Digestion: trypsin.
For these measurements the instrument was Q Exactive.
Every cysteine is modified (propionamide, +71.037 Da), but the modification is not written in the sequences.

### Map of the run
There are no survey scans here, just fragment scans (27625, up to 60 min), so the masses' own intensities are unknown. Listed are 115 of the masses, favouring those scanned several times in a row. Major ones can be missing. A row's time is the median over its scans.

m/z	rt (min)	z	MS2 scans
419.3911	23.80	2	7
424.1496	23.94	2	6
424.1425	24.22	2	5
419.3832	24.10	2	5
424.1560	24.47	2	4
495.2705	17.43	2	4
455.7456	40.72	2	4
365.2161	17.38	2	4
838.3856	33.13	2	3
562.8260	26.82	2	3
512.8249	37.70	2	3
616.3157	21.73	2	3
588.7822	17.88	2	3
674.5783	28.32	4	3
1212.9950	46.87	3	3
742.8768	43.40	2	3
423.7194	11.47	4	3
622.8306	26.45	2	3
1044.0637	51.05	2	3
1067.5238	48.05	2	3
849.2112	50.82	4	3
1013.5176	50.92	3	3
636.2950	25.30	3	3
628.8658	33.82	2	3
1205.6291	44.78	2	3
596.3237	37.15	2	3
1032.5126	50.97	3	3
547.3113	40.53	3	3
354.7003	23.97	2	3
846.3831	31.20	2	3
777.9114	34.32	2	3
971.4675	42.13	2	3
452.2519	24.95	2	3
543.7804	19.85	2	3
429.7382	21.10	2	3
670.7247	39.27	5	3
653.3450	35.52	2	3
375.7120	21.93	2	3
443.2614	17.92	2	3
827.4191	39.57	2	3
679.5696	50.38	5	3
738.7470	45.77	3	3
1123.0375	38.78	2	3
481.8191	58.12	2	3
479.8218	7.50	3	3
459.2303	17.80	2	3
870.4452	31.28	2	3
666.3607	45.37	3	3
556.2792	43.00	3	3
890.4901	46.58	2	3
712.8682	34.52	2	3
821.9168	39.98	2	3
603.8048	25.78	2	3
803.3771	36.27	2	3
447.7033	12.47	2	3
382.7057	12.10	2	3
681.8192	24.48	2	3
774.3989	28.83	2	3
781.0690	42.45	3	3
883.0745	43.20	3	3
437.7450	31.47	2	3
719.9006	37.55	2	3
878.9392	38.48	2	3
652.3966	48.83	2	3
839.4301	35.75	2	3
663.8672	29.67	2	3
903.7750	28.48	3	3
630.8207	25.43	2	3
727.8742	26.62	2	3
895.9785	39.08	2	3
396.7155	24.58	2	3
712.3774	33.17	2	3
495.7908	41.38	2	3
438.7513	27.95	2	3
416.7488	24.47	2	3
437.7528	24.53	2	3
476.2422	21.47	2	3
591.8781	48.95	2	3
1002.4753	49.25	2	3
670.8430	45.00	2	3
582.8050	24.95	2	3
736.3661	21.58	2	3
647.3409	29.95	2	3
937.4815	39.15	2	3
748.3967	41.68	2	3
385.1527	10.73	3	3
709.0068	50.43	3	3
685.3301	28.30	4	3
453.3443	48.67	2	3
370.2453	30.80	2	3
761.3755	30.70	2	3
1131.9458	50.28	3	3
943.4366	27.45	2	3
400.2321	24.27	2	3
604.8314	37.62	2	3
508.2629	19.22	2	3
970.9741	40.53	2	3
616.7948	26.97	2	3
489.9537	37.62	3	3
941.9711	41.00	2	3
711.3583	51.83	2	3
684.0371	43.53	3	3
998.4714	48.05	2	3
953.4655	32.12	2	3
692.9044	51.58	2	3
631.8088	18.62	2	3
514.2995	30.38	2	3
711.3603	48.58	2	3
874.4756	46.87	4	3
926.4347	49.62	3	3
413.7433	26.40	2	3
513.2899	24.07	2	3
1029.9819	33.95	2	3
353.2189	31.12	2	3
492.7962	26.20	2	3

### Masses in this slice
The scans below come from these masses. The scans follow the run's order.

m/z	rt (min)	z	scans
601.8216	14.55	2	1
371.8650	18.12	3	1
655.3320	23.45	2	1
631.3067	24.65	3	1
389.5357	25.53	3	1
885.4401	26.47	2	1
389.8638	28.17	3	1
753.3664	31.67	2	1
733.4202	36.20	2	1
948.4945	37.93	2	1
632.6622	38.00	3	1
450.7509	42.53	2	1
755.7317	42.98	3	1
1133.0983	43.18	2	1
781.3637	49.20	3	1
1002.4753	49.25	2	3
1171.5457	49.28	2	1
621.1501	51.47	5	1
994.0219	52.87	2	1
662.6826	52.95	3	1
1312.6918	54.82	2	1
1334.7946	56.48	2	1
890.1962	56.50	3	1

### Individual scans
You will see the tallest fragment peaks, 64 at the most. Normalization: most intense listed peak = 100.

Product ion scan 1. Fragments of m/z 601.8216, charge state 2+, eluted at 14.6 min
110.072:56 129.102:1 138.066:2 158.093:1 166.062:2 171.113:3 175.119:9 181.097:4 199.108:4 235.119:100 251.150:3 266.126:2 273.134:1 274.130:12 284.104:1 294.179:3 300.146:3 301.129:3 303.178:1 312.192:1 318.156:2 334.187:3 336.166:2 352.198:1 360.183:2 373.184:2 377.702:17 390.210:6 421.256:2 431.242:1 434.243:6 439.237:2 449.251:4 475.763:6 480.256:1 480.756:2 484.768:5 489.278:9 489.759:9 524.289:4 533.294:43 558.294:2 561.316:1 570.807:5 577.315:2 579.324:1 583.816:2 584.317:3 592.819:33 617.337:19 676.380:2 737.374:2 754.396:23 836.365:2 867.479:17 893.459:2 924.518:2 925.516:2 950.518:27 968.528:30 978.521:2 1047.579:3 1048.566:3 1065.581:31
Interpretation: HPTLHQVSQR (firm)
Interpreted peaks: [(110.072, "immonium H"), (158.093, "y1-NH3"), (171.113, "PT-CO internal"), (175.119, "y1"), (181.097, "PT-H2O internal"), (199.108, "PT internal"), (235.119, "b2"), (251.150, "LH internal"), (266.126, "HQ internal"), (294.179, "PTL-H2O internal"), (303.178, "y2"), (312.192, "PTL internal"), (318.156, "b3-H2O"), (334.187, "TLH-H2O internal"), (336.166, "b3"), (352.198, "TLH internal"), (373.184, "y3-NH3"), (377.702, "y6^2+"), (390.210, "y3"), (421.256, "a4"), (431.242, "b4-H2O"), (434.243, "y7^2+"), (449.251, "b4"), (475.763, "y8-H2O^2+"), (480.256, "TLHQ internal"), (484.768, "y8^2+"), (489.278, "y4"), (524.289, "y9-H2O^2+"), (533.294, "y9^2+"), (592.819, "precursor-H2O^2+"), (617.337, "y5"), (676.380, "PTLHQV internal"), (737.374, "y6-NH3"), (754.396, "y6"), (867.479, "y7"), (950.518, "y8-H2O"), (968.528, "y8"), (1047.579, "y9-H2O"), (1065.581, "y9")]

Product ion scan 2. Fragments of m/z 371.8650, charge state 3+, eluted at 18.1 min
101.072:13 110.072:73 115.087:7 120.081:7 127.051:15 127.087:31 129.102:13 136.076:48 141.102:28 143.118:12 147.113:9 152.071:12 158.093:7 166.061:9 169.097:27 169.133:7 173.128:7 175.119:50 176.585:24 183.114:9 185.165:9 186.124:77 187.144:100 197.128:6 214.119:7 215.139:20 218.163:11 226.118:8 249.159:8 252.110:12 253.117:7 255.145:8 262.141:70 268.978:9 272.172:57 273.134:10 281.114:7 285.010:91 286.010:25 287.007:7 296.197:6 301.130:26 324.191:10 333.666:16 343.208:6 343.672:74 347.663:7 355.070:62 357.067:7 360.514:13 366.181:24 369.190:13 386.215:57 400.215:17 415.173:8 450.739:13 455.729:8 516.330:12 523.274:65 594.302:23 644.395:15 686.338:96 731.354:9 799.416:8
Interpretation: NVTIYHNPR (firm)
Interpreted peaks: [(110.072, "immonium H"), (136.076, "immonium Y"), (158.093, "y1-NH3"), (175.119, "y1"), (186.124, "a2"), (187.144, "TI-CO internal"), (197.128, "TI-H2O internal"), (214.119, "b2"), (215.139, "TI internal"), (252.110, "HN internal"), (255.145, "y2-NH3"), (262.141, "y4^2+"), (272.172, "y2"), (273.134, "YH-CO internal"), (301.130, "YH internal"), (343.672, "y5^2+"), (369.190, "y3-NH3"), (386.215, "y3"), (400.215, "y6^2+"), (415.173, "YHN internal"), (450.739, "y7^2+"), (523.274, "y4"), (686.338, "y5"), (799.416, "y6")]

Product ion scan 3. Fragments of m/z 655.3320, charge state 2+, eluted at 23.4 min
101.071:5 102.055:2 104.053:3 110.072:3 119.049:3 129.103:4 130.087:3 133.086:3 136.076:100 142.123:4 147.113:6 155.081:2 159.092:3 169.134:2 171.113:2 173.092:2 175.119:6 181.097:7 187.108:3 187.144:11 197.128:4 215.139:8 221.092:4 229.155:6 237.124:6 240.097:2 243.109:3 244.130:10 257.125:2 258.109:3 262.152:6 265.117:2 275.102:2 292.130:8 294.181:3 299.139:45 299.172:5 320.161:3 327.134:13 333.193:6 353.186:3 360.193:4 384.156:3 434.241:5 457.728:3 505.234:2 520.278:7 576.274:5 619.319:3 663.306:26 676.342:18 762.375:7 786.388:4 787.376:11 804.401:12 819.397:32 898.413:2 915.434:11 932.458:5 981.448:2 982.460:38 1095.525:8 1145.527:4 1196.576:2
Interpretation: LTYQQGGQTWK (firm)
Interpreted peaks: [(101.071, "immonium Q"), (129.103, "y1-H2O"), (130.087, "y1-NH3"), (136.076, "immonium Y"), (147.113, "y1"), (159.092, "immonium W"), (187.144, "a2"), (197.128, "b2-H2O"), (215.139, "b2"), (237.124, "TY-CO internal"), (243.109, "QGG internal"), (257.125, "QQ internal"), (265.117, "TY internal"), (292.130, "YQ internal"), (333.193, "y2"), (360.193, "b3-H2O"), (434.241, "y3"), (457.728, "y8-H2O^2+"), (619.319, "y5"), (676.342, "y6"), (786.388, "y7-H2O"), (787.376, "y7-NH3"), (804.401, "y7"), (915.434, "y8-NH3"), (932.458, "y8"), (1095.525, "y9"), (1196.576, "y10")]
Likely interfering peptide: YYYGVSANESR [z=2] - y1 175.119, y2 262.152, b2 327.134, y4 505.234, y5 576.274, y6 663.306, y7 762.375, y8 819.397, y9 982.460, y10 1145.527

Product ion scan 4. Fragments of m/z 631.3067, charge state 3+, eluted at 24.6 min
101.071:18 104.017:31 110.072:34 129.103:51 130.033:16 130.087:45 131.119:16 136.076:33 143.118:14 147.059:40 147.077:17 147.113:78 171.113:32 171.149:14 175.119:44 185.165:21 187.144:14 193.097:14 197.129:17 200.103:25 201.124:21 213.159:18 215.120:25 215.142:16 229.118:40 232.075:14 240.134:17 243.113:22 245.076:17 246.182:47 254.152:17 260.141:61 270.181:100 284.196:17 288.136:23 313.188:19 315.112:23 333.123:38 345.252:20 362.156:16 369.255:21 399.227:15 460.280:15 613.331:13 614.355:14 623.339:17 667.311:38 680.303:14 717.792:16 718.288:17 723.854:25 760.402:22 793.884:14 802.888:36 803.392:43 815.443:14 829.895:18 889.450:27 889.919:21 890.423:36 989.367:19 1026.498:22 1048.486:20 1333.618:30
Interpretation: ICGTIGSYHEHYDVVK (firm)
Interpreted peaks: [(110.072, "immonium H"), (129.103, "y1-H2O"), (130.087, "y1-NH3"), (136.076, "immonium Y"), (147.113, "y1"), (246.182, "y2"), (260.141, "a2"), (288.136, "b2"), (315.112, "CGT-H2O internal"), (333.123, "CGT internal"), (345.252, "y3"), (460.280, "y4"), (623.339, "y5"), (667.311, "y11^2+"), (723.854, "y12^2+"), (760.402, "y6"), (793.884, "y14-H2O^2+"), (802.888, "y14^2+"), (803.392, "y14^2+ iso1"), (889.450, "y7"), (889.919, "y15^2+"), (890.423, "y15^2+ iso1"), (1026.498, "y8"), (1333.618, "y11")]

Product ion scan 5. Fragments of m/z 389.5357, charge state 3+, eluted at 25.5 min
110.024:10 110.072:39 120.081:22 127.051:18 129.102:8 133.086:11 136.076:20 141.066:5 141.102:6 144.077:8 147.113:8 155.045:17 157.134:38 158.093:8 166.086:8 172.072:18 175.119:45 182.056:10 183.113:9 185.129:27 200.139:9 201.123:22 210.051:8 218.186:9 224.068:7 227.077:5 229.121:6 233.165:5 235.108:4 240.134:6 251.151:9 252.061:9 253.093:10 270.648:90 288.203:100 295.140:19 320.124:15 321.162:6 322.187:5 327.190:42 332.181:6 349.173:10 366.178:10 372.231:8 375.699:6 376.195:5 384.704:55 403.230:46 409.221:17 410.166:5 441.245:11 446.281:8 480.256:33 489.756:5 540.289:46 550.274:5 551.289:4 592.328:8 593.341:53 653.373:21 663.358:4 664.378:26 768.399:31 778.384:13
Interpretation: NGNIDLHDLR (firm)
Interpreted peaks: [(110.072, "immonium H"), (144.077, "a2"), (155.045, "b2-NH3"), (158.093, "y1-NH3"), (172.072, "b2"), (175.119, "y1"), (251.151, "LH internal"), (253.093, "HD internal"), (270.648, "y4^2+"), (288.203, "y2"), (327.190, "y5^2+"), (366.178, "DLH internal"), (375.699, "y6-H2O^2+"), (384.704, "y6^2+"), (403.230, "y3"), (441.245, "y7^2+"), (489.756, "y8-NH3^2+"), (540.289, "y4"), (653.373, "y5"), (768.399, "y6")]

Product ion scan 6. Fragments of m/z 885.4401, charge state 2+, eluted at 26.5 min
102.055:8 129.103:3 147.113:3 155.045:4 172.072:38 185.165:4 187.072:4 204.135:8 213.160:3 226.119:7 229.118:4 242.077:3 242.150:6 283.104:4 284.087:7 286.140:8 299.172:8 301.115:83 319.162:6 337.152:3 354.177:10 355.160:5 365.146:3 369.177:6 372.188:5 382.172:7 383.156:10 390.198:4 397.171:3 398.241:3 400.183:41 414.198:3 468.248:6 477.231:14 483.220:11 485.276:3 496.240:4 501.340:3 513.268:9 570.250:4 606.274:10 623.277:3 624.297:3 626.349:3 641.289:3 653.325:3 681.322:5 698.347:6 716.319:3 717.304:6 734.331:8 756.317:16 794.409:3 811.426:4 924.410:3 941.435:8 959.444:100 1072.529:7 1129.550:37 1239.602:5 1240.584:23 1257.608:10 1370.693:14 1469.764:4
Interpretation: NGEVIQGLPQQESADGK (firm)
Interpreted peaks: [(102.055, "immonium E"), (129.103, "y1-H2O"), (147.113, "y1"), (155.045, "b2-NH3"), (172.072, "b2"), (185.165, "VI-CO internal"), (187.072, "GE internal"), (204.135, "y2"), (213.160, "VI internal"), (226.119, "PQ internal"), (229.118, "EV internal"), (242.150, "IQ internal"), (283.104, "b3-H2O"), (284.087, "b3-NH3"), (286.140, "GEV internal"), (299.172, "IQG internal"), (301.115, "b3"), (319.162, "y3"), (354.177, "PQQ internal"), (372.188, "y4-H2O"), (382.172, "b4-H2O"), (383.156, "b4-NH3"), (390.198, "y4"), (398.241, "VIQG internal"), (400.183, "b4"), (477.231, "y5"), (483.220, "PQQE internal"), (485.276, "a5"), (496.240, "b5-NH3"), (513.268, "b5"), (570.250, "PQQES internal"), (606.274, "y6"), (624.297, "b6-NH3"), (641.289, "PQQESA internal"), (681.322, "b7-NH3"), (698.347, "b7"), (716.319, "y7-H2O"), (717.304, "y7-NH3"), (734.331, "y7"), (794.409, "b8-NH3"), (811.426, "b8"), (941.435, "y9-H2O"), (959.444, "y9"), (1072.529, "y10"), (1129.550, "y11"), (1239.602, "y12-H2O"), (1240.584, "y12-NH3"), (1257.608, "y12"), (1370.693, "y13"), (1469.764, "y14")]

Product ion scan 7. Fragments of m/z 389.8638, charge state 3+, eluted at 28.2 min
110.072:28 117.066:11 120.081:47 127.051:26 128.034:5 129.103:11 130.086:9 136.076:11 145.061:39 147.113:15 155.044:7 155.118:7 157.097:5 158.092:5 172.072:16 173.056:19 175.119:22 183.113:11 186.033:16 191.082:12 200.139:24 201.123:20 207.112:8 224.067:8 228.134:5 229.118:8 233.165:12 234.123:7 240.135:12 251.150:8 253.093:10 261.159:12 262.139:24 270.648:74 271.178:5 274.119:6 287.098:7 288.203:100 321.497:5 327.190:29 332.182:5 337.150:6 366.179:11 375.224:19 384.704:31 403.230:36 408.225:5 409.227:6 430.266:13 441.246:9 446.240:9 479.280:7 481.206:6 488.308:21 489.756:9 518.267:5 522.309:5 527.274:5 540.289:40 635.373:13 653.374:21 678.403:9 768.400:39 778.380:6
Relative to scan 5, the neutral mass is about 0.98 Da heavier. Shared peaks include scan 5's y3, y4, y4^2+, y5, y5^2+, y6, y6^2+ and y7^2+.
Interpretation: NGN[+0.9840]IDLHDLR (tentative); else N[+0.9840]GNIDLHDLR (tentative)
Too few site-determining ions to place the modification firmly.
Interpreted peaks for the leading candidate: [(110.072, "immonium H"), (145.061, "GN[+0.9840]-CO internal"), (155.044, "b2-NH3"), (158.092, "y1-NH3"), (172.072, "b2"), (173.056, "GN[+0.9840] internal"), (175.119, "y1"), (201.123, "N[+0.9840]I-CO internal"), (229.118, "N[+0.9840]I internal"), (251.150, "LH internal"), (253.093, "HD internal"), (270.648, "y4^2+"), (271.178, "y2-NH3"), (287.098, "b3"), (288.203, "y2"), (327.190, "y5^2+"), (366.179, "DLH internal"), (384.704, "y6^2+"), (403.230, "y3"), (441.246, "y7^2+"), (481.206, "DLHD internal"), (489.756, "y8-H2O^2+"), (518.267, "y9-H2O^2+"), (527.274, "y9^2+"), (540.289, "y4"), (653.374, "y5"), (768.400, "y6")]

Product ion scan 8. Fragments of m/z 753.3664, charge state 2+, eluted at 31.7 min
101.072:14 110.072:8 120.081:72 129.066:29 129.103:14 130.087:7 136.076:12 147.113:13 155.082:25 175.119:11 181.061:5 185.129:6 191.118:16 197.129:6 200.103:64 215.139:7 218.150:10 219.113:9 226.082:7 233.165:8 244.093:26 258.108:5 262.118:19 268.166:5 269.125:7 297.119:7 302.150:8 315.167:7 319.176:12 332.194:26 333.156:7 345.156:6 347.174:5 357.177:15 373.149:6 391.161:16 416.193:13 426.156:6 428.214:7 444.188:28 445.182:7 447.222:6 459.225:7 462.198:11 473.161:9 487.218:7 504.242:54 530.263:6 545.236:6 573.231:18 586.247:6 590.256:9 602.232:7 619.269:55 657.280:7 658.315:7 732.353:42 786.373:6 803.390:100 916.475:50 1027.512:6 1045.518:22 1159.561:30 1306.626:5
Interpretation: GAAFNEIAIDGDNAK (firm)
Interpreted peaks: [(101.072, "a2"), (120.081, "immonium F"), (129.066, "b2"), (129.103, "y1-H2O"), (130.087, "y1-NH3"), (147.113, "y1"), (185.129, "IA internal"), (191.118, "AF-CO internal"), (200.103, "b3"), (218.150, "y2"), (219.113, "AF internal"), (226.082, "NE-H2O internal"), (244.093, "NE internal"), (262.118, "FN internal"), (315.167, "y3-NH3"), (319.176, "a4"), (332.194, "y3"), (333.156, "AFN internal"), (347.174, "b4"), (357.177, "NEI internal"), (373.149, "FNE-H2O internal"), (391.161, "FNE internal"), (428.214, "NEIA internal"), (444.188, "b5-NH3"), (447.222, "y4"), (462.198, "AFNE internal"), (487.218, "y5-NH3"), (504.242, "y5"), (573.231, "b6-NH3"), (590.256, "b6"), (619.269, "y6"), (732.353, "y7"), (803.390, "y8"), (916.475, "y9"), (1027.512, "y10-H2O"), (1045.518, "y10"), (1159.561, "y11"), (1306.626, "y12")]

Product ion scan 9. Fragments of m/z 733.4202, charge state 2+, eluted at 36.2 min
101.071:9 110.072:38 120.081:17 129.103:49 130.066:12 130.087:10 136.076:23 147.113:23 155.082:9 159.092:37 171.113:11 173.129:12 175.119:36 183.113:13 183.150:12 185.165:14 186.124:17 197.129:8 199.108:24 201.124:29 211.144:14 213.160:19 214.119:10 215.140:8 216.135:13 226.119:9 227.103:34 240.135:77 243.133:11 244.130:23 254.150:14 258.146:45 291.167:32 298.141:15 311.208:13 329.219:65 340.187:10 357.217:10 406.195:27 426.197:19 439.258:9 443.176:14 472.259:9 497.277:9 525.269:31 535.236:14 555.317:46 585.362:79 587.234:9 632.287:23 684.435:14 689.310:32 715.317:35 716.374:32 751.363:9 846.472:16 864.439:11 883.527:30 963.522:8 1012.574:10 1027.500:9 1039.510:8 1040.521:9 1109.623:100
Interpretation: LSGVPEAQVPELVK (firm)
Interpreted peaks: [(101.071, "immonium Q"), (129.103, "y1-H2O"), (130.087, "y1-NH3"), (147.113, "y1"), (173.129, "a2"), (183.113, "b2-H2O"), (201.124, "b2"), (226.119, "SGV-H2O internal"), (240.135, "b3-H2O"), (244.130, "SGV internal"), (254.150, "GVP internal"), (258.146, "b3"), (298.141, "PEA internal"), (329.219, "a4"), (340.187, "PEL internal"), (357.217, "b4"), (426.197, "PEAQ internal"), (439.258, "VPEL internal"), (525.269, "PEAQV internal"), (555.317, "y10^2+"), (585.362, "y5"), (684.435, "y6"), (883.527, "y8"), (1012.574, "y9"), (1109.623, "y10")]

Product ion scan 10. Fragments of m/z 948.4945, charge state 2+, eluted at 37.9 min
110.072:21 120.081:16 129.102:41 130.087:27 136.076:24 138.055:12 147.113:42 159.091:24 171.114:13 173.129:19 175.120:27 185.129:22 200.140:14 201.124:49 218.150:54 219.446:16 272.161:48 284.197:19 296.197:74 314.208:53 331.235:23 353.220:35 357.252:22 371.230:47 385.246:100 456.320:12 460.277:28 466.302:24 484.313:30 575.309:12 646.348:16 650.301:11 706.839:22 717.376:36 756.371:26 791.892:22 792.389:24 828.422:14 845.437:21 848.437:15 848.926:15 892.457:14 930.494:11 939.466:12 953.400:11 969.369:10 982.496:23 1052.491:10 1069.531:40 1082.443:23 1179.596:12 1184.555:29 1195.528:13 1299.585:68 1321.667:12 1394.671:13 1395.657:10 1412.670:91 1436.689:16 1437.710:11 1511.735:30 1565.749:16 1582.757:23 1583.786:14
Interpretation: LSIAVLDDSHQAADELAK (firm)
Interpreted peaks: [(110.072, "immonium H"), (129.102, "y1-H2O"), (130.087, "y1-NH3"), (147.113, "y1"), (171.114, "AV internal"), (173.129, "a2"), (185.129, "IA internal"), (200.140, "y2-H2O"), (201.124, "b2"), (218.150, "y2"), (272.161, "SIA internal"), (284.197, "IAV internal"), (296.197, "b3-H2O"), (314.208, "b3"), (331.235, "y3"), (357.252, "a4"), (371.230, "SIAV internal"), (385.246, "b4"), (456.320, "a5"), (460.277, "y4"), (466.302, "b5-H2O"), (484.313, "b5"), (575.309, "y5"), (646.348, "y6"), (650.301, "y12^2+"), (706.839, "y13^2+"), (717.376, "y7"), (756.371, "y14^2+"), (791.892, "y15^2+"), (792.389, "y15^2+ iso1"), (845.437, "y8"), (848.437, "y16^2+"), (982.496, "y9"), (1052.491, "y10-NH3"), (1069.531, "y10"), (1179.596, "b11"), (1184.555, "y11"), (1299.585, "y12"), (1321.667, "b13"), (1394.671, "y13-H2O"), (1395.657, "y13-NH3"), (1412.670, "y13"), (1511.735, "y14"), (1565.749, "b15")]

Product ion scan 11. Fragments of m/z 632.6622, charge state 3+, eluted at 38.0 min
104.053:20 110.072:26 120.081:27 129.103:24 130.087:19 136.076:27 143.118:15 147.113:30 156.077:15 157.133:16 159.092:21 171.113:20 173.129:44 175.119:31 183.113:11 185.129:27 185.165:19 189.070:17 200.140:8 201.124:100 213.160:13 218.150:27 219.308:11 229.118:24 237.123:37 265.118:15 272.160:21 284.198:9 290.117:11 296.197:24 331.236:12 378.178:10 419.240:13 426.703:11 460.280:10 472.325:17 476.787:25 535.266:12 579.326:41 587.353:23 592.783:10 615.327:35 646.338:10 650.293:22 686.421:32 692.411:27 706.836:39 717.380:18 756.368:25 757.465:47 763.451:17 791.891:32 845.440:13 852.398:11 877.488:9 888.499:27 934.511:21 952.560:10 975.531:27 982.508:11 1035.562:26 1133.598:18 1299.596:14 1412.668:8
Same neutral mass as scan 10, at another charge and at about the same time. The peaks in common include scan 10's y8, y9, y12, y12^2+, y13, y13^2+, y14^2+ and y15^2+.
Interpretation: LSIAVLDDSHQAADELAK (firm)
Interpreted peaks: [(110.072, "immonium H"), (129.103, "y1-H2O"), (130.087, "y1-NH3"), (147.113, "y1"), (173.129, "a2"), (183.113, "b2-H2O"), (200.140, "y2-H2O"), (201.124, "b2"), (218.150, "y2"), (272.160, "SIA internal"), (284.198, "IAV internal"), (296.197, "b3-H2O"), (331.236, "y3"), (460.280, "y4"), (535.266, "y10^2+"), (592.783, "y11^2+"), (646.338, "y6"), (650.293, "y12^2+"), (706.836, "y13^2+"), (717.380, "y7"), (756.368, "y14^2+"), (791.891, "y15^2+"), (845.440, "y8"), (982.508, "y9"), (1299.596, "y12"), (1412.668, "y13")]
Likely interfering peptide: MGTSMAVDIALR [z=2] - y1 175.119, b2 189.070, b3 290.117, y4 472.325, y5 587.353, y6 686.421, y8 888.499, y9 975.531, y11 1133.598

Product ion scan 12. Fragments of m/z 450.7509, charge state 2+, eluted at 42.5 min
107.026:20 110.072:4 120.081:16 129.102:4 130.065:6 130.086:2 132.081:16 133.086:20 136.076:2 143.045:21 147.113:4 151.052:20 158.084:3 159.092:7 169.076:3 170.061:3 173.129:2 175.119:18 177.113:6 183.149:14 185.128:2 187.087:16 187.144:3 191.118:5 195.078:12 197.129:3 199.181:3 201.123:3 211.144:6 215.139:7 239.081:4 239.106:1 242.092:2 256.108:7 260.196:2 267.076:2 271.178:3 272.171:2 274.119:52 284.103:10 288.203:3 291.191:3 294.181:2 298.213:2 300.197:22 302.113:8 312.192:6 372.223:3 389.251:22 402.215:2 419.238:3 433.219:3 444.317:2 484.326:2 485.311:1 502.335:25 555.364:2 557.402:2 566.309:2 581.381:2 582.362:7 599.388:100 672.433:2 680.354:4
Interpretation: DWPLTLR (firm)
Interpreted peaks: [(159.092, "immonium W"), (175.119, "y1"), (183.149, "PL-CO internal"), (187.144, "LT-CO internal"), (197.129, "LT-H2O internal"), (211.144, "PL internal"), (215.139, "LT internal"), (271.178, "y2-NH3"), (274.119, "a2"), (284.103, "b2-H2O"), (288.203, "y2"), (291.191, "y5-H2O^2+"), (294.181, "PLT-H2O internal"), (300.197, "y5^2+"), (302.113, "b2"), (312.192, "PLT internal"), (372.223, "y3-NH3"), (389.251, "y3"), (484.326, "y4-H2O"), (485.311, "y4-NH3"), (502.335, "y4"), (581.381, "y5-H2O"), (582.362, "y5-NH3"), (599.388, "y5")]

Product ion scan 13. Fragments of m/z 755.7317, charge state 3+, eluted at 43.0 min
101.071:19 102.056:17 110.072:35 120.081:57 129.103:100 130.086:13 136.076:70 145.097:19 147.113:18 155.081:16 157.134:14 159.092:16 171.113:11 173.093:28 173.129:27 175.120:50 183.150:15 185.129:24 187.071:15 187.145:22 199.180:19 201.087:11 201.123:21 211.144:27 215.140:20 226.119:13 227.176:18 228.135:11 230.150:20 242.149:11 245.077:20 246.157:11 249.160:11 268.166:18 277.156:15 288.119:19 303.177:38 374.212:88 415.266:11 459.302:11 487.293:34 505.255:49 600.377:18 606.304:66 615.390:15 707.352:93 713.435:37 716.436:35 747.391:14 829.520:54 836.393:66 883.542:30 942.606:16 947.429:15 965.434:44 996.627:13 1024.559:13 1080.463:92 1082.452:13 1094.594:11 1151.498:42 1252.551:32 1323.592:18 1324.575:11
Interpretation: LTKPLYILATADEETTMAGAR (firm)
Interpreted peaks: [(102.056, "immonium E"), (136.076, "immonium Y"), (145.097, "AT-CO internal"), (155.081, "AT-H2O internal"), (157.134, "LA-CO internal"), (173.093, "AT internal"), (175.120, "y1"), (183.150, "PL-CO internal"), (185.129, "LA internal"), (187.071, "AD internal"), (187.145, "a2"), (199.180, "IL-CO internal"), (211.144, "PL internal"), (215.140, "b2"), (227.176, "IL internal"), (230.150, "TK internal"), (245.077, "DE internal"), (246.157, "y2"), (249.160, "LY-CO internal"), (277.156, "LY internal"), (288.119, "TAD internal"), (303.177, "y3"), (374.212, "y4"), (415.266, "b7^2+"), (487.293, "PLYI internal"), (505.255, "y5"), (600.377, "PLYIL internal"), (606.304, "y6"), (707.352, "y7"), (716.436, "b6"), (829.520, "b7"), (836.393, "y8"), (942.606, "b8"), (947.429, "y9-H2O"), (965.434, "y9"), (1080.463, "y10"), (1151.498, "y11"), (1252.551, "y12"), (1323.592, "y13")]

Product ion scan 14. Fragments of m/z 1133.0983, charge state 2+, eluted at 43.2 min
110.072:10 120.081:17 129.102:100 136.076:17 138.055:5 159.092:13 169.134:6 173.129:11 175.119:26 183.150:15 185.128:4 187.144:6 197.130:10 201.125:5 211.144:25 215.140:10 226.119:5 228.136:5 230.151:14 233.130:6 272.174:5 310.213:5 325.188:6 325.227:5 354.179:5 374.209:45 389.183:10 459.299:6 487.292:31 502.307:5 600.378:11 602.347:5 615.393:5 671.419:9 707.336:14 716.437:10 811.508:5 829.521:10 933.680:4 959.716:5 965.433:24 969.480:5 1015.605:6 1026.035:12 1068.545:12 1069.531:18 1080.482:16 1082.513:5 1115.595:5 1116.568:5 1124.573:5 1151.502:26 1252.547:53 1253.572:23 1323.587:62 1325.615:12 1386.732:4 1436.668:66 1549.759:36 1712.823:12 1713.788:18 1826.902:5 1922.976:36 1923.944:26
Same neutral mass as scan 13, in a different charge state and at about the same time. Shared peaks include that scan's b7, y1, y4, y9, y10, y11, y12 and y13.
Interpretation: LTKPLYILATADEETTMAGAR (firm)
Interpreted peaks: [(136.076, "immonium Y"), (175.119, "y1"), (183.150, "PL-CO internal"), (185.128, "LA internal"), (187.144, "a2"), (197.130, "b2-H2O"), (211.144, "PL internal"), (215.140, "b2"), (230.151, "TK internal"), (325.227, "b3-H2O"), (374.209, "y4"), (487.292, "PLYI internal"), (502.307, "KPLY internal"), (600.378, "PLYIL internal"), (671.419, "PLYILA internal"), (716.437, "b6"), (811.508, "b7-H2O"), (829.521, "b7"), (965.433, "y9"), (1026.035, "y19^2+"), (1080.482, "y10"), (1124.573, "precursor-NH3^2+"), (1151.502, "y11"), (1252.547, "y12"), (1323.587, "y13"), (1436.668, "y14"), (1549.759, "y15"), (1712.823, "y16"), (1922.976, "y18")]

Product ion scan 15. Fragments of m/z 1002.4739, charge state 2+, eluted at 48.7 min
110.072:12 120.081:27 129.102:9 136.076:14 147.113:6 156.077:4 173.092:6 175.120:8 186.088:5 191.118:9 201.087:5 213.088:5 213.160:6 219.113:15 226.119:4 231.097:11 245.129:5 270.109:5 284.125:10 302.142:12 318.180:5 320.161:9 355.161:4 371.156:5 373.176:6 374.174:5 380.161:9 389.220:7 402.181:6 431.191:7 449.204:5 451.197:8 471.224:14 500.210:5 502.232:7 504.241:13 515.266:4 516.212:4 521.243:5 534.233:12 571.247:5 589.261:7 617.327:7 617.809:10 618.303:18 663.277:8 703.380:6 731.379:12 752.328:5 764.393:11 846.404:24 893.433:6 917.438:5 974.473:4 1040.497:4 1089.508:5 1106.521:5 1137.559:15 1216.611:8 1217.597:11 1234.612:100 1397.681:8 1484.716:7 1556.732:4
Interpretation: FATEASYPPFEFIDAGNK (firm)
Interpreted peaks: [(120.081, "immonium F"), (129.102, "y1-H2O"), (136.076, "immonium Y"), (147.113, "y1"), (173.092, "AT internal"), (191.118, "a2"), (201.087, "EA internal"), (213.088, "TE-H2O internal"), (219.113, "b2"), (231.097, "TE internal"), (245.129, "PF internal"), (318.180, "y3"), (320.161, "b3"), (374.174, "PFE internal"), (389.220, "y4"), (431.191, "b4-H2O"), (449.204, "b4"), (471.224, "PPFE internal"), (502.232, "b5-H2O"), (504.241, "y5"), (521.243, "PFEF internal"), (589.261, "b6-H2O"), (617.327, "y6"), (617.809, "y11^2+"), (731.379, "PPFEFI internal"), (752.328, "b7-H2O"), (764.393, "y7"), (893.433, "y8"), (1040.497, "y9"), (1137.559, "y10"), (1216.611, "y11-H2O"), (1217.597, "y11-NH3"), (1234.612, "y11"), (1397.681, "y12"), (1484.716, "y13")]

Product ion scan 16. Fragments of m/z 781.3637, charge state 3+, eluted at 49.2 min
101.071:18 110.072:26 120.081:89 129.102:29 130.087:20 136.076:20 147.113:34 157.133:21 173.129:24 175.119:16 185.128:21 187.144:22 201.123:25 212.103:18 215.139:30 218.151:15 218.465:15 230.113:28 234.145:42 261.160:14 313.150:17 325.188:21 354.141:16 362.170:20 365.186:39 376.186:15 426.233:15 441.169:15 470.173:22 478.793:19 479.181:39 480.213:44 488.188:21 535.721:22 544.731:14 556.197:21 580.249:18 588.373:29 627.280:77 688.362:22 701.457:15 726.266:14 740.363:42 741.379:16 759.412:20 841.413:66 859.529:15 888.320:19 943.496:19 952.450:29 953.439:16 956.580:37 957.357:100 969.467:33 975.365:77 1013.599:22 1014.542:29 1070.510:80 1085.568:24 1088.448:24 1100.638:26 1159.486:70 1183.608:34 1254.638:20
Interpretation: DTHSDSTSGSLALTQTIFDMSK (firm)
Interpreted peaks: [(101.071, "immonium Q"), (110.072, "immonium H"), (120.081, "immonium F"), (129.102, "y1-H2O"), (130.087, "y1-NH3"), (147.113, "y1"), (157.133, "LA-CO internal"), (173.129, "SL-CO internal"), (185.128, "LA internal"), (187.144, "LT-CO internal"), (201.123, "SL internal"), (212.103, "TQ-H2O internal"), (215.139, "LT internal"), (230.113, "TQ internal"), (234.145, "y2"), (261.160, "IF internal"), (354.141, "b3"), (362.170, "y6-NH3^2+"), (365.186, "y3"), (376.186, "IFD internal"), (441.169, "b4"), (479.181, "b10-H2O^2+"), (480.213, "y4"), (488.188, "b10^2+"), (535.721, "b11-H2O^2+"), (544.731, "b11^2+"), (556.197, "b5"), (580.249, "b12^2+"), (627.280, "y5"), (726.266, "b7-H2O"), (740.363, "y6"), (841.413, "y7"), (952.450, "y8-NH3"), (957.357, "b10-H2O"), (969.467, "y8"), (975.365, "b10"), (1070.510, "y9"), (1088.448, "b11"), (1159.486, "b12"), (1183.608, "y10"), (1254.638, "y11")]

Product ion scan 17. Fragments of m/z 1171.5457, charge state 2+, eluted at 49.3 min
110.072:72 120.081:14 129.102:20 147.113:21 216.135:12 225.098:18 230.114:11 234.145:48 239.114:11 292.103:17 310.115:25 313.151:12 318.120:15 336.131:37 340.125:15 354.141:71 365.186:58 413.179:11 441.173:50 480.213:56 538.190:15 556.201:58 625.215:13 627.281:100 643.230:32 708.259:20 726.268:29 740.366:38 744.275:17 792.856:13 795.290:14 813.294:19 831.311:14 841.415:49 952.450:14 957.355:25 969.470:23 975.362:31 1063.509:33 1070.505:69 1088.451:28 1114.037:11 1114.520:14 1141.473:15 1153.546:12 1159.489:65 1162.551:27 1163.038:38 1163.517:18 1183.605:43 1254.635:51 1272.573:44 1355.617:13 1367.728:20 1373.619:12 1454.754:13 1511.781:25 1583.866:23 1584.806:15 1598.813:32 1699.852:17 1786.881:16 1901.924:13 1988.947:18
The same neutral mass as scan 16, in a different charge state and at about the same time. The peaks in common include that scan's y3, y4, y5, y6, y7, y8, y10 and y11.
Interpretation: DTHSDSTSGSLALTQTIFDMSK (firm)
Interpreted peaks: [(110.072, "immonium H"), (120.081, "immonium F"), (129.102, "y1-H2O"), (147.113, "y1"), (216.135, "y2-H2O"), (225.098, "HS internal"), (230.114, "TQ internal"), (234.145, "y2"), (239.114, "TH internal"), (336.131, "b3-H2O"), (340.125, "HSD internal"), (354.141, "b3"), (365.186, "y3"), (413.179, "a4"), (441.173, "b4"), (480.213, "y4"), (538.190, "b5-H2O"), (556.201, "b5"), (625.215, "b6-H2O"), (627.281, "y5"), (643.230, "b6"), (726.268, "b7-H2O"), (740.366, "y6"), (744.275, "b7"), (792.856, "b16-H2O^2+"), (813.294, "b8-H2O"), (831.311, "b8"), (841.415, "y7"), (952.450, "y8-NH3"), (957.355, "b10-H2O"), (969.470, "y8"), (975.362, "b10"), (1063.509, "y20^2+"), (1088.451, "b11"), (1114.037, "y21^2+"), (1141.473, "b12-H2O"), (1159.489, "b12"), (1162.551, "precursor-H2O^2+"), (1163.038, "precursor-NH3^2+"), (1183.605, "y10"), (1254.635, "y11"), (1272.573, "b13"), (1355.617, "b14-H2O"), (1367.728, "y12"), (1373.619, "b14"), (1454.754, "y13"), (1511.781, "y14"), (1598.813, "y15"), (1699.852, "y16"), (1786.881, "y17"), (1901.924, "y18"), (1988.947, "y19")]

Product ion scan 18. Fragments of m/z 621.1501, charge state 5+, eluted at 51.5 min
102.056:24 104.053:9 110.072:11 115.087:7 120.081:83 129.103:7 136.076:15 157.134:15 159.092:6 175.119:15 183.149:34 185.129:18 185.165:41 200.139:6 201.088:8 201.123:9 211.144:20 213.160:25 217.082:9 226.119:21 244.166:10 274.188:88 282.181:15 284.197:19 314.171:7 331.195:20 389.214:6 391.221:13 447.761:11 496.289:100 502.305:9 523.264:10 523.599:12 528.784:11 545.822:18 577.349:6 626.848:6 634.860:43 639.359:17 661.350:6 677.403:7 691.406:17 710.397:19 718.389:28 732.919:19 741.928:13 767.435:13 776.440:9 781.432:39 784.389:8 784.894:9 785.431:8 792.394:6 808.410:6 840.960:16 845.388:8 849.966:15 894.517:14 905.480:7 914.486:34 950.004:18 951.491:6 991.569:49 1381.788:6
Interpretation: VLALAALHHQVDISTEEALVPLAAHLDVR (fair); else VLALAALHHQVDITSEEALVPLAAHLDVR (speculative)
The evidence is split between these peptides.
Interpreted peaks for the leading candidate: [(102.056, "immonium E"), (110.072, "immonium H"), (157.134, "LA-CO internal"), (175.119, "y1"), (183.149, "PL-CO internal"), (185.129, "LA internal"), (185.165, "a2"), (201.088, "EA internal"), (201.123, "IS internal"), (211.144, "PL internal"), (213.160, "b2"), (274.188, "y2"), (282.181, "PLA internal"), (284.197, "b3"), (314.171, "EAL internal"), (331.195, "y9^3+"), (389.214, "y3"), (391.221, "y7^2+"), (447.761, "y8^2+"), (496.289, "y9^2+"), (545.822, "y10^2+"), (577.349, "b11^2+"), (634.860, "b12^2+"), (639.359, "y5"), (691.406, "b13^2+"), (710.397, "y6"), (776.440, "b15-H2O^2+"), (781.432, "y7"), (840.960, "b16-H2O^2+"), (849.966, "b16^2+"), (894.517, "y8"), (905.480, "b17-H2O^2+"), (914.486, "b17^2+"), (950.004, "b18^2+"), (991.569, "y9"), (1381.788, "b13")]

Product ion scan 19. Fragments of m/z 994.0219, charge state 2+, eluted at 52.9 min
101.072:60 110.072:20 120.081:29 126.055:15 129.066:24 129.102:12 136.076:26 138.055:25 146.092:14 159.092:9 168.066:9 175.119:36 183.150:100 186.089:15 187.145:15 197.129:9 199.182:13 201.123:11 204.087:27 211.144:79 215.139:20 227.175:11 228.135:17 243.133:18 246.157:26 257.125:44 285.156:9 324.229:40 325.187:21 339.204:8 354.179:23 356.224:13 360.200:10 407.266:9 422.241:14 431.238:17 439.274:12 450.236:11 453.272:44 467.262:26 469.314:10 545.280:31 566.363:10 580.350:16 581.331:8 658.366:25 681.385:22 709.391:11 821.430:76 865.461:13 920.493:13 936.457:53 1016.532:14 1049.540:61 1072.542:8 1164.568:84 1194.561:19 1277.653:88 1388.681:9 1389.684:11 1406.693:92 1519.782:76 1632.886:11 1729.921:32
Interpretation: AGQPILELDLDYLNANAR as its M+1 isotope (firm)
Interpreted peaks: [(101.072, "a2"), (129.066, "b2"), (136.076, "immonium Y"), (175.119, "y1"), (183.150, "PI-CO internal"), (186.089, "GQ internal"), (199.182, "IL-CO internal"), (211.144, "PI internal"), (215.139, "LE-CO internal"), (227.175, "IL internal"), (228.135, "LN internal"), (243.133, "LE internal"), (246.157, "y2"), (257.125, "b3"), (324.229, "PIL internal"), (339.204, "QPI internal"), (354.179, "b4"), (360.200, "y3"), (431.238, "y4"), (450.236, "b5-NH3"), (453.272, "PILE internal"), (467.262, "b5"), (545.280, "y5"), (580.350, "b6"), (658.366, "y6"), (681.385, "PILELD internal"), (709.391, "b7"), (821.430, "y7"), (865.461, "y15^2+"), (920.493, "y16-H2O^2+"), (936.457, "y8"), (1049.540, "y9"), (1164.568, "y10"), (1277.653, "y11"), (1388.681, "y12-H2O"), (1389.684, "y12-H2O iso1"), (1406.693, "y12"), (1519.782, "y13"), (1729.921, "y15")]

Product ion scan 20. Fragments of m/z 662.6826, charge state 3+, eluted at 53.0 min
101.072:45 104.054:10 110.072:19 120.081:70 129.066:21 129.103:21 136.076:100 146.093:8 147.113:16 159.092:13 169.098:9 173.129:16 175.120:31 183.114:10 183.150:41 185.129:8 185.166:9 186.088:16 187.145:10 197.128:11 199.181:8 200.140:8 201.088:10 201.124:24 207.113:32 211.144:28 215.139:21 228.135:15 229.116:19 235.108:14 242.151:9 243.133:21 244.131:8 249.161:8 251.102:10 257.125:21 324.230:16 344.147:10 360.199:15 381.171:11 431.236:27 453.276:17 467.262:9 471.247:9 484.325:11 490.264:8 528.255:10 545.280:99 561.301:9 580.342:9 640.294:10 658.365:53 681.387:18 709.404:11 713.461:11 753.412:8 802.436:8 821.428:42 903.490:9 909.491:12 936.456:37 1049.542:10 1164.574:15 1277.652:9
Interpretation: AGQPILELDLDYLNANAR (firm)
Interpreted peaks: [(101.072, "a2"), (129.066, "b2"), (136.076, "immonium Y"), (175.120, "y1"), (183.150, "PI-CO internal"), (186.088, "GQ internal"), (200.140, "LN-CO internal"), (211.144, "PI internal"), (215.139, "LE-CO internal"), (228.135, "LN internal"), (243.133, "LE internal"), (257.125, "b3"), (324.230, "PIL internal"), (344.147, "DLD internal"), (360.199, "y3"), (431.236, "y4"), (467.262, "b5"), (471.247, "LELD internal"), (528.255, "y5-NH3"), (545.280, "y5"), (580.342, "b6"), (658.365, "y6"), (681.387, "PILELD internal"), (821.428, "y7"), (936.456, "y8"), (1049.542, "y9"), (1164.574, "y10"), (1277.652, "y11")]

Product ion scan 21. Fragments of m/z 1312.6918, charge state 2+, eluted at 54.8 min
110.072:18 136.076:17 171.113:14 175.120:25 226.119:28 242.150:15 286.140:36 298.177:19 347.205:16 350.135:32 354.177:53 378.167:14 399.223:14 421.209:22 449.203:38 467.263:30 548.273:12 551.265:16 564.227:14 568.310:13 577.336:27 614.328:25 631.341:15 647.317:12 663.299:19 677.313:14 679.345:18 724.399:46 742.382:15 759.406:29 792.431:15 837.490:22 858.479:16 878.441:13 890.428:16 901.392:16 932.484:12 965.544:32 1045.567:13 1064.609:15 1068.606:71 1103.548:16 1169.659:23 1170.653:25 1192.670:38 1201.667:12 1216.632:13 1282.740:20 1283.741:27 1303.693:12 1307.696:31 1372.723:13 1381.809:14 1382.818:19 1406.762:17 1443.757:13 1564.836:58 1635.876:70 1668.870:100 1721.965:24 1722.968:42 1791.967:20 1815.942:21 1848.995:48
Interpretation: VGEYVDLGGVAGTVDQVQIFSTTLR (good)
Interpreted peaks: [(136.076, "immonium Y"), (175.120, "y1"), (286.140, "b3"), (350.135, "GEY internal"), (378.167, "YVD internal"), (421.209, "a4"), (449.203, "b4"), (548.273, "b5"), (577.336, "y5"), (663.299, "b6"), (724.399, "y6"), (837.490, "y7"), (890.428, "b9"), (965.544, "y8"), (1064.609, "y9"), (1192.670, "y10"), (1303.693, "precursor-H2O^2+"), (1307.696, "y11"), (1406.762, "y12"), (1564.836, "y14"), (1635.876, "y15"), (1791.967, "y17"), (1848.995, "y18")]

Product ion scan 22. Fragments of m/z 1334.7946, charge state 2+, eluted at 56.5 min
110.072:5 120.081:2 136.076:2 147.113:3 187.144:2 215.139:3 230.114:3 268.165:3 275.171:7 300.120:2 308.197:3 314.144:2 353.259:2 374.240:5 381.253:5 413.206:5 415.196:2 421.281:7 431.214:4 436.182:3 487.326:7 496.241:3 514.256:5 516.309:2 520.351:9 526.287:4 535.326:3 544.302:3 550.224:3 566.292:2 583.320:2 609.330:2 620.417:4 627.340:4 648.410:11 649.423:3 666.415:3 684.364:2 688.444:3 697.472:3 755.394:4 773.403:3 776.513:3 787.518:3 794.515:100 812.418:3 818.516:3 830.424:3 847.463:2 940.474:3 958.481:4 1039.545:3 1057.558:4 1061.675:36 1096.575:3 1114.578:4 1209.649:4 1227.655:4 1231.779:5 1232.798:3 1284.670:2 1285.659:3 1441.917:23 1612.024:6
Interpretation: LSETLTQGQVGLPLGLPGIPPILVGAK (firm)
Interpreted peaks: [(147.113, "y1"), (187.144, "TL-CO internal"), (215.139, "TL internal"), (230.114, "TQ internal"), (268.165, "GLP internal"), (275.171, "y3"), (308.197, "IPP internal"), (314.144, "QGQ internal"), (374.240, "y4"), (381.253, "GLPL internal"), (413.206, "b4-H2O"), (415.196, "TQGQ internal"), (421.281, "IPPI internal"), (431.214, "b4"), (487.326, "y5"), (520.351, "PPILV internal"), (526.287, "b5-H2O"), (535.326, "PLGLPG internal"), (544.302, "b5"), (627.340, "b6-H2O"), (755.394, "b7-H2O"), (773.403, "b7"), (794.515, "y8"), (812.418, "b8-H2O"), (830.424, "b8"), (940.474, "b9-H2O"), (958.481, "b9"), (1039.545, "b10-H2O"), (1057.558, "b10"), (1061.675, "y11"), (1096.575, "b11-H2O"), (1114.578, "b11"), (1209.649, "b12-H2O"), (1227.655, "b12"), (1231.779, "y13"), (1441.917, "y15"), (1612.024, "y17")]

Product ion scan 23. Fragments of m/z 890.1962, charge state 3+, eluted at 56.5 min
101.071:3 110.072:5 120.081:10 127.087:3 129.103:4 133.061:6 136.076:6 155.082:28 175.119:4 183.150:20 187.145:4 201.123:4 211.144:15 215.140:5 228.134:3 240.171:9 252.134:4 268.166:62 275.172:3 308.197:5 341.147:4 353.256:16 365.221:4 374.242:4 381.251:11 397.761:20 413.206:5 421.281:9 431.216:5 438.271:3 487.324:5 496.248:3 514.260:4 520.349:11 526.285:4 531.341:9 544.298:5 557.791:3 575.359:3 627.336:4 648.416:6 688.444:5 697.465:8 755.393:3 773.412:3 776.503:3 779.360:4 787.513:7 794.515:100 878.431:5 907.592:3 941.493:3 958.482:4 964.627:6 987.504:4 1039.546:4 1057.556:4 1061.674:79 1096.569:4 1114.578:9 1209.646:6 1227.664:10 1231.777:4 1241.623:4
Same neutral mass as scan 22, at another charge and at about the same time. Recurring here: that scan's b11, b12, y3, y4, y5, y8, y11 and y13.
Interpretation: LSETLTQGQVGLPLGLPGIPPILVGAK (firm)
Interpreted peaks: [(101.071, "immonium Q"), (127.087, "PG-CO internal"), (129.103, "y1-H2O"), (155.082, "PG internal"), (183.150, "LP-CO internal"), (187.145, "TL-CO internal"), (201.123, "b2"), (211.144, "LP internal"), (215.140, "TL internal"), (228.134, "QV internal"), (268.166, "GLP internal"), (275.172, "y3"), (308.197, "IPP internal"), (365.221, "PGIP internal"), (374.242, "y4"), (381.251, "GLPL internal"), (397.761, "y8^2+"), (413.206, "b4-H2O"), (421.281, "IPPI internal"), (431.216, "b4"), (487.324, "y5"), (520.349, "PPILV internal"), (526.285, "b5-H2O"), (531.341, "y11^2+"), (544.298, "b5"), (575.359, "PGIPPI internal"), (627.336, "b6-H2O"), (697.465, "y7"), (755.393, "b7-H2O"), (773.412, "b7"), (794.515, "y8"), (907.592, "y9"), (958.482, "b9"), (964.627, "y10"), (1039.546, "b10-H2O"), (1057.556, "b10"), (1061.674, "y11"), (1096.569, "b11-H2O"), (1114.578, "b11"), (1209.646, "b12-H2O"), (1227.664, "b12"), (1231.777, "y13")]

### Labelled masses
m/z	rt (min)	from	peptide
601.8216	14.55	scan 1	HPTLHQVSQR
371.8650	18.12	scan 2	NVTIYHNPR
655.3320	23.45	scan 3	LTYQQGGQTWK
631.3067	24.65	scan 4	ICGTIGSYHEHYDVVK
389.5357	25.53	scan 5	NGNIDLHDLR
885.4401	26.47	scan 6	NGEVIQGLPQQESADGK
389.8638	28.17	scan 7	NGN[+0.9840]IDLHDLR (site uncertain)
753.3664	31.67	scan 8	GAAFNEIAIDGDNAK
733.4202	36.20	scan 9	LSGVPEAQVPELVK
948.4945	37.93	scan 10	LSIAVLDDSHQAADELAK
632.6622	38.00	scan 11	LSIAVLDDSHQAADELAK
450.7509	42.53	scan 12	DWPLTLR
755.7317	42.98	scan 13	LTKPLYILATADEETTMAGAR
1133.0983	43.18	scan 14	LTKPLYILATADEETTMAGAR
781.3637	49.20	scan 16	DTHSDSTSGSLALTQTIFDMSK
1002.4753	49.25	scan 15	FATEASYPPFEFIDAGNK
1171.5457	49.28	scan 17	DTHSDSTSGSLALTQTIFDMSK
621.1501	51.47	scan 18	VLALAALHHQVDISTEEALVPLAAHLDVR (uncertain)
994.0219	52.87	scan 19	AGQPILELDLDYLNANAR as its M+1 isotope
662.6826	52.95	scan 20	AGQPILELDLDYLNANAR
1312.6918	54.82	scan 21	VGEYVDLGGVAGTVDQVQIFSTTLR
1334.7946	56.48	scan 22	LSETLTQGQVGLPLGLPGIPPILVGAK
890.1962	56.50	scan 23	LSETLTQGQVGLPLGLPGIPPILVGAK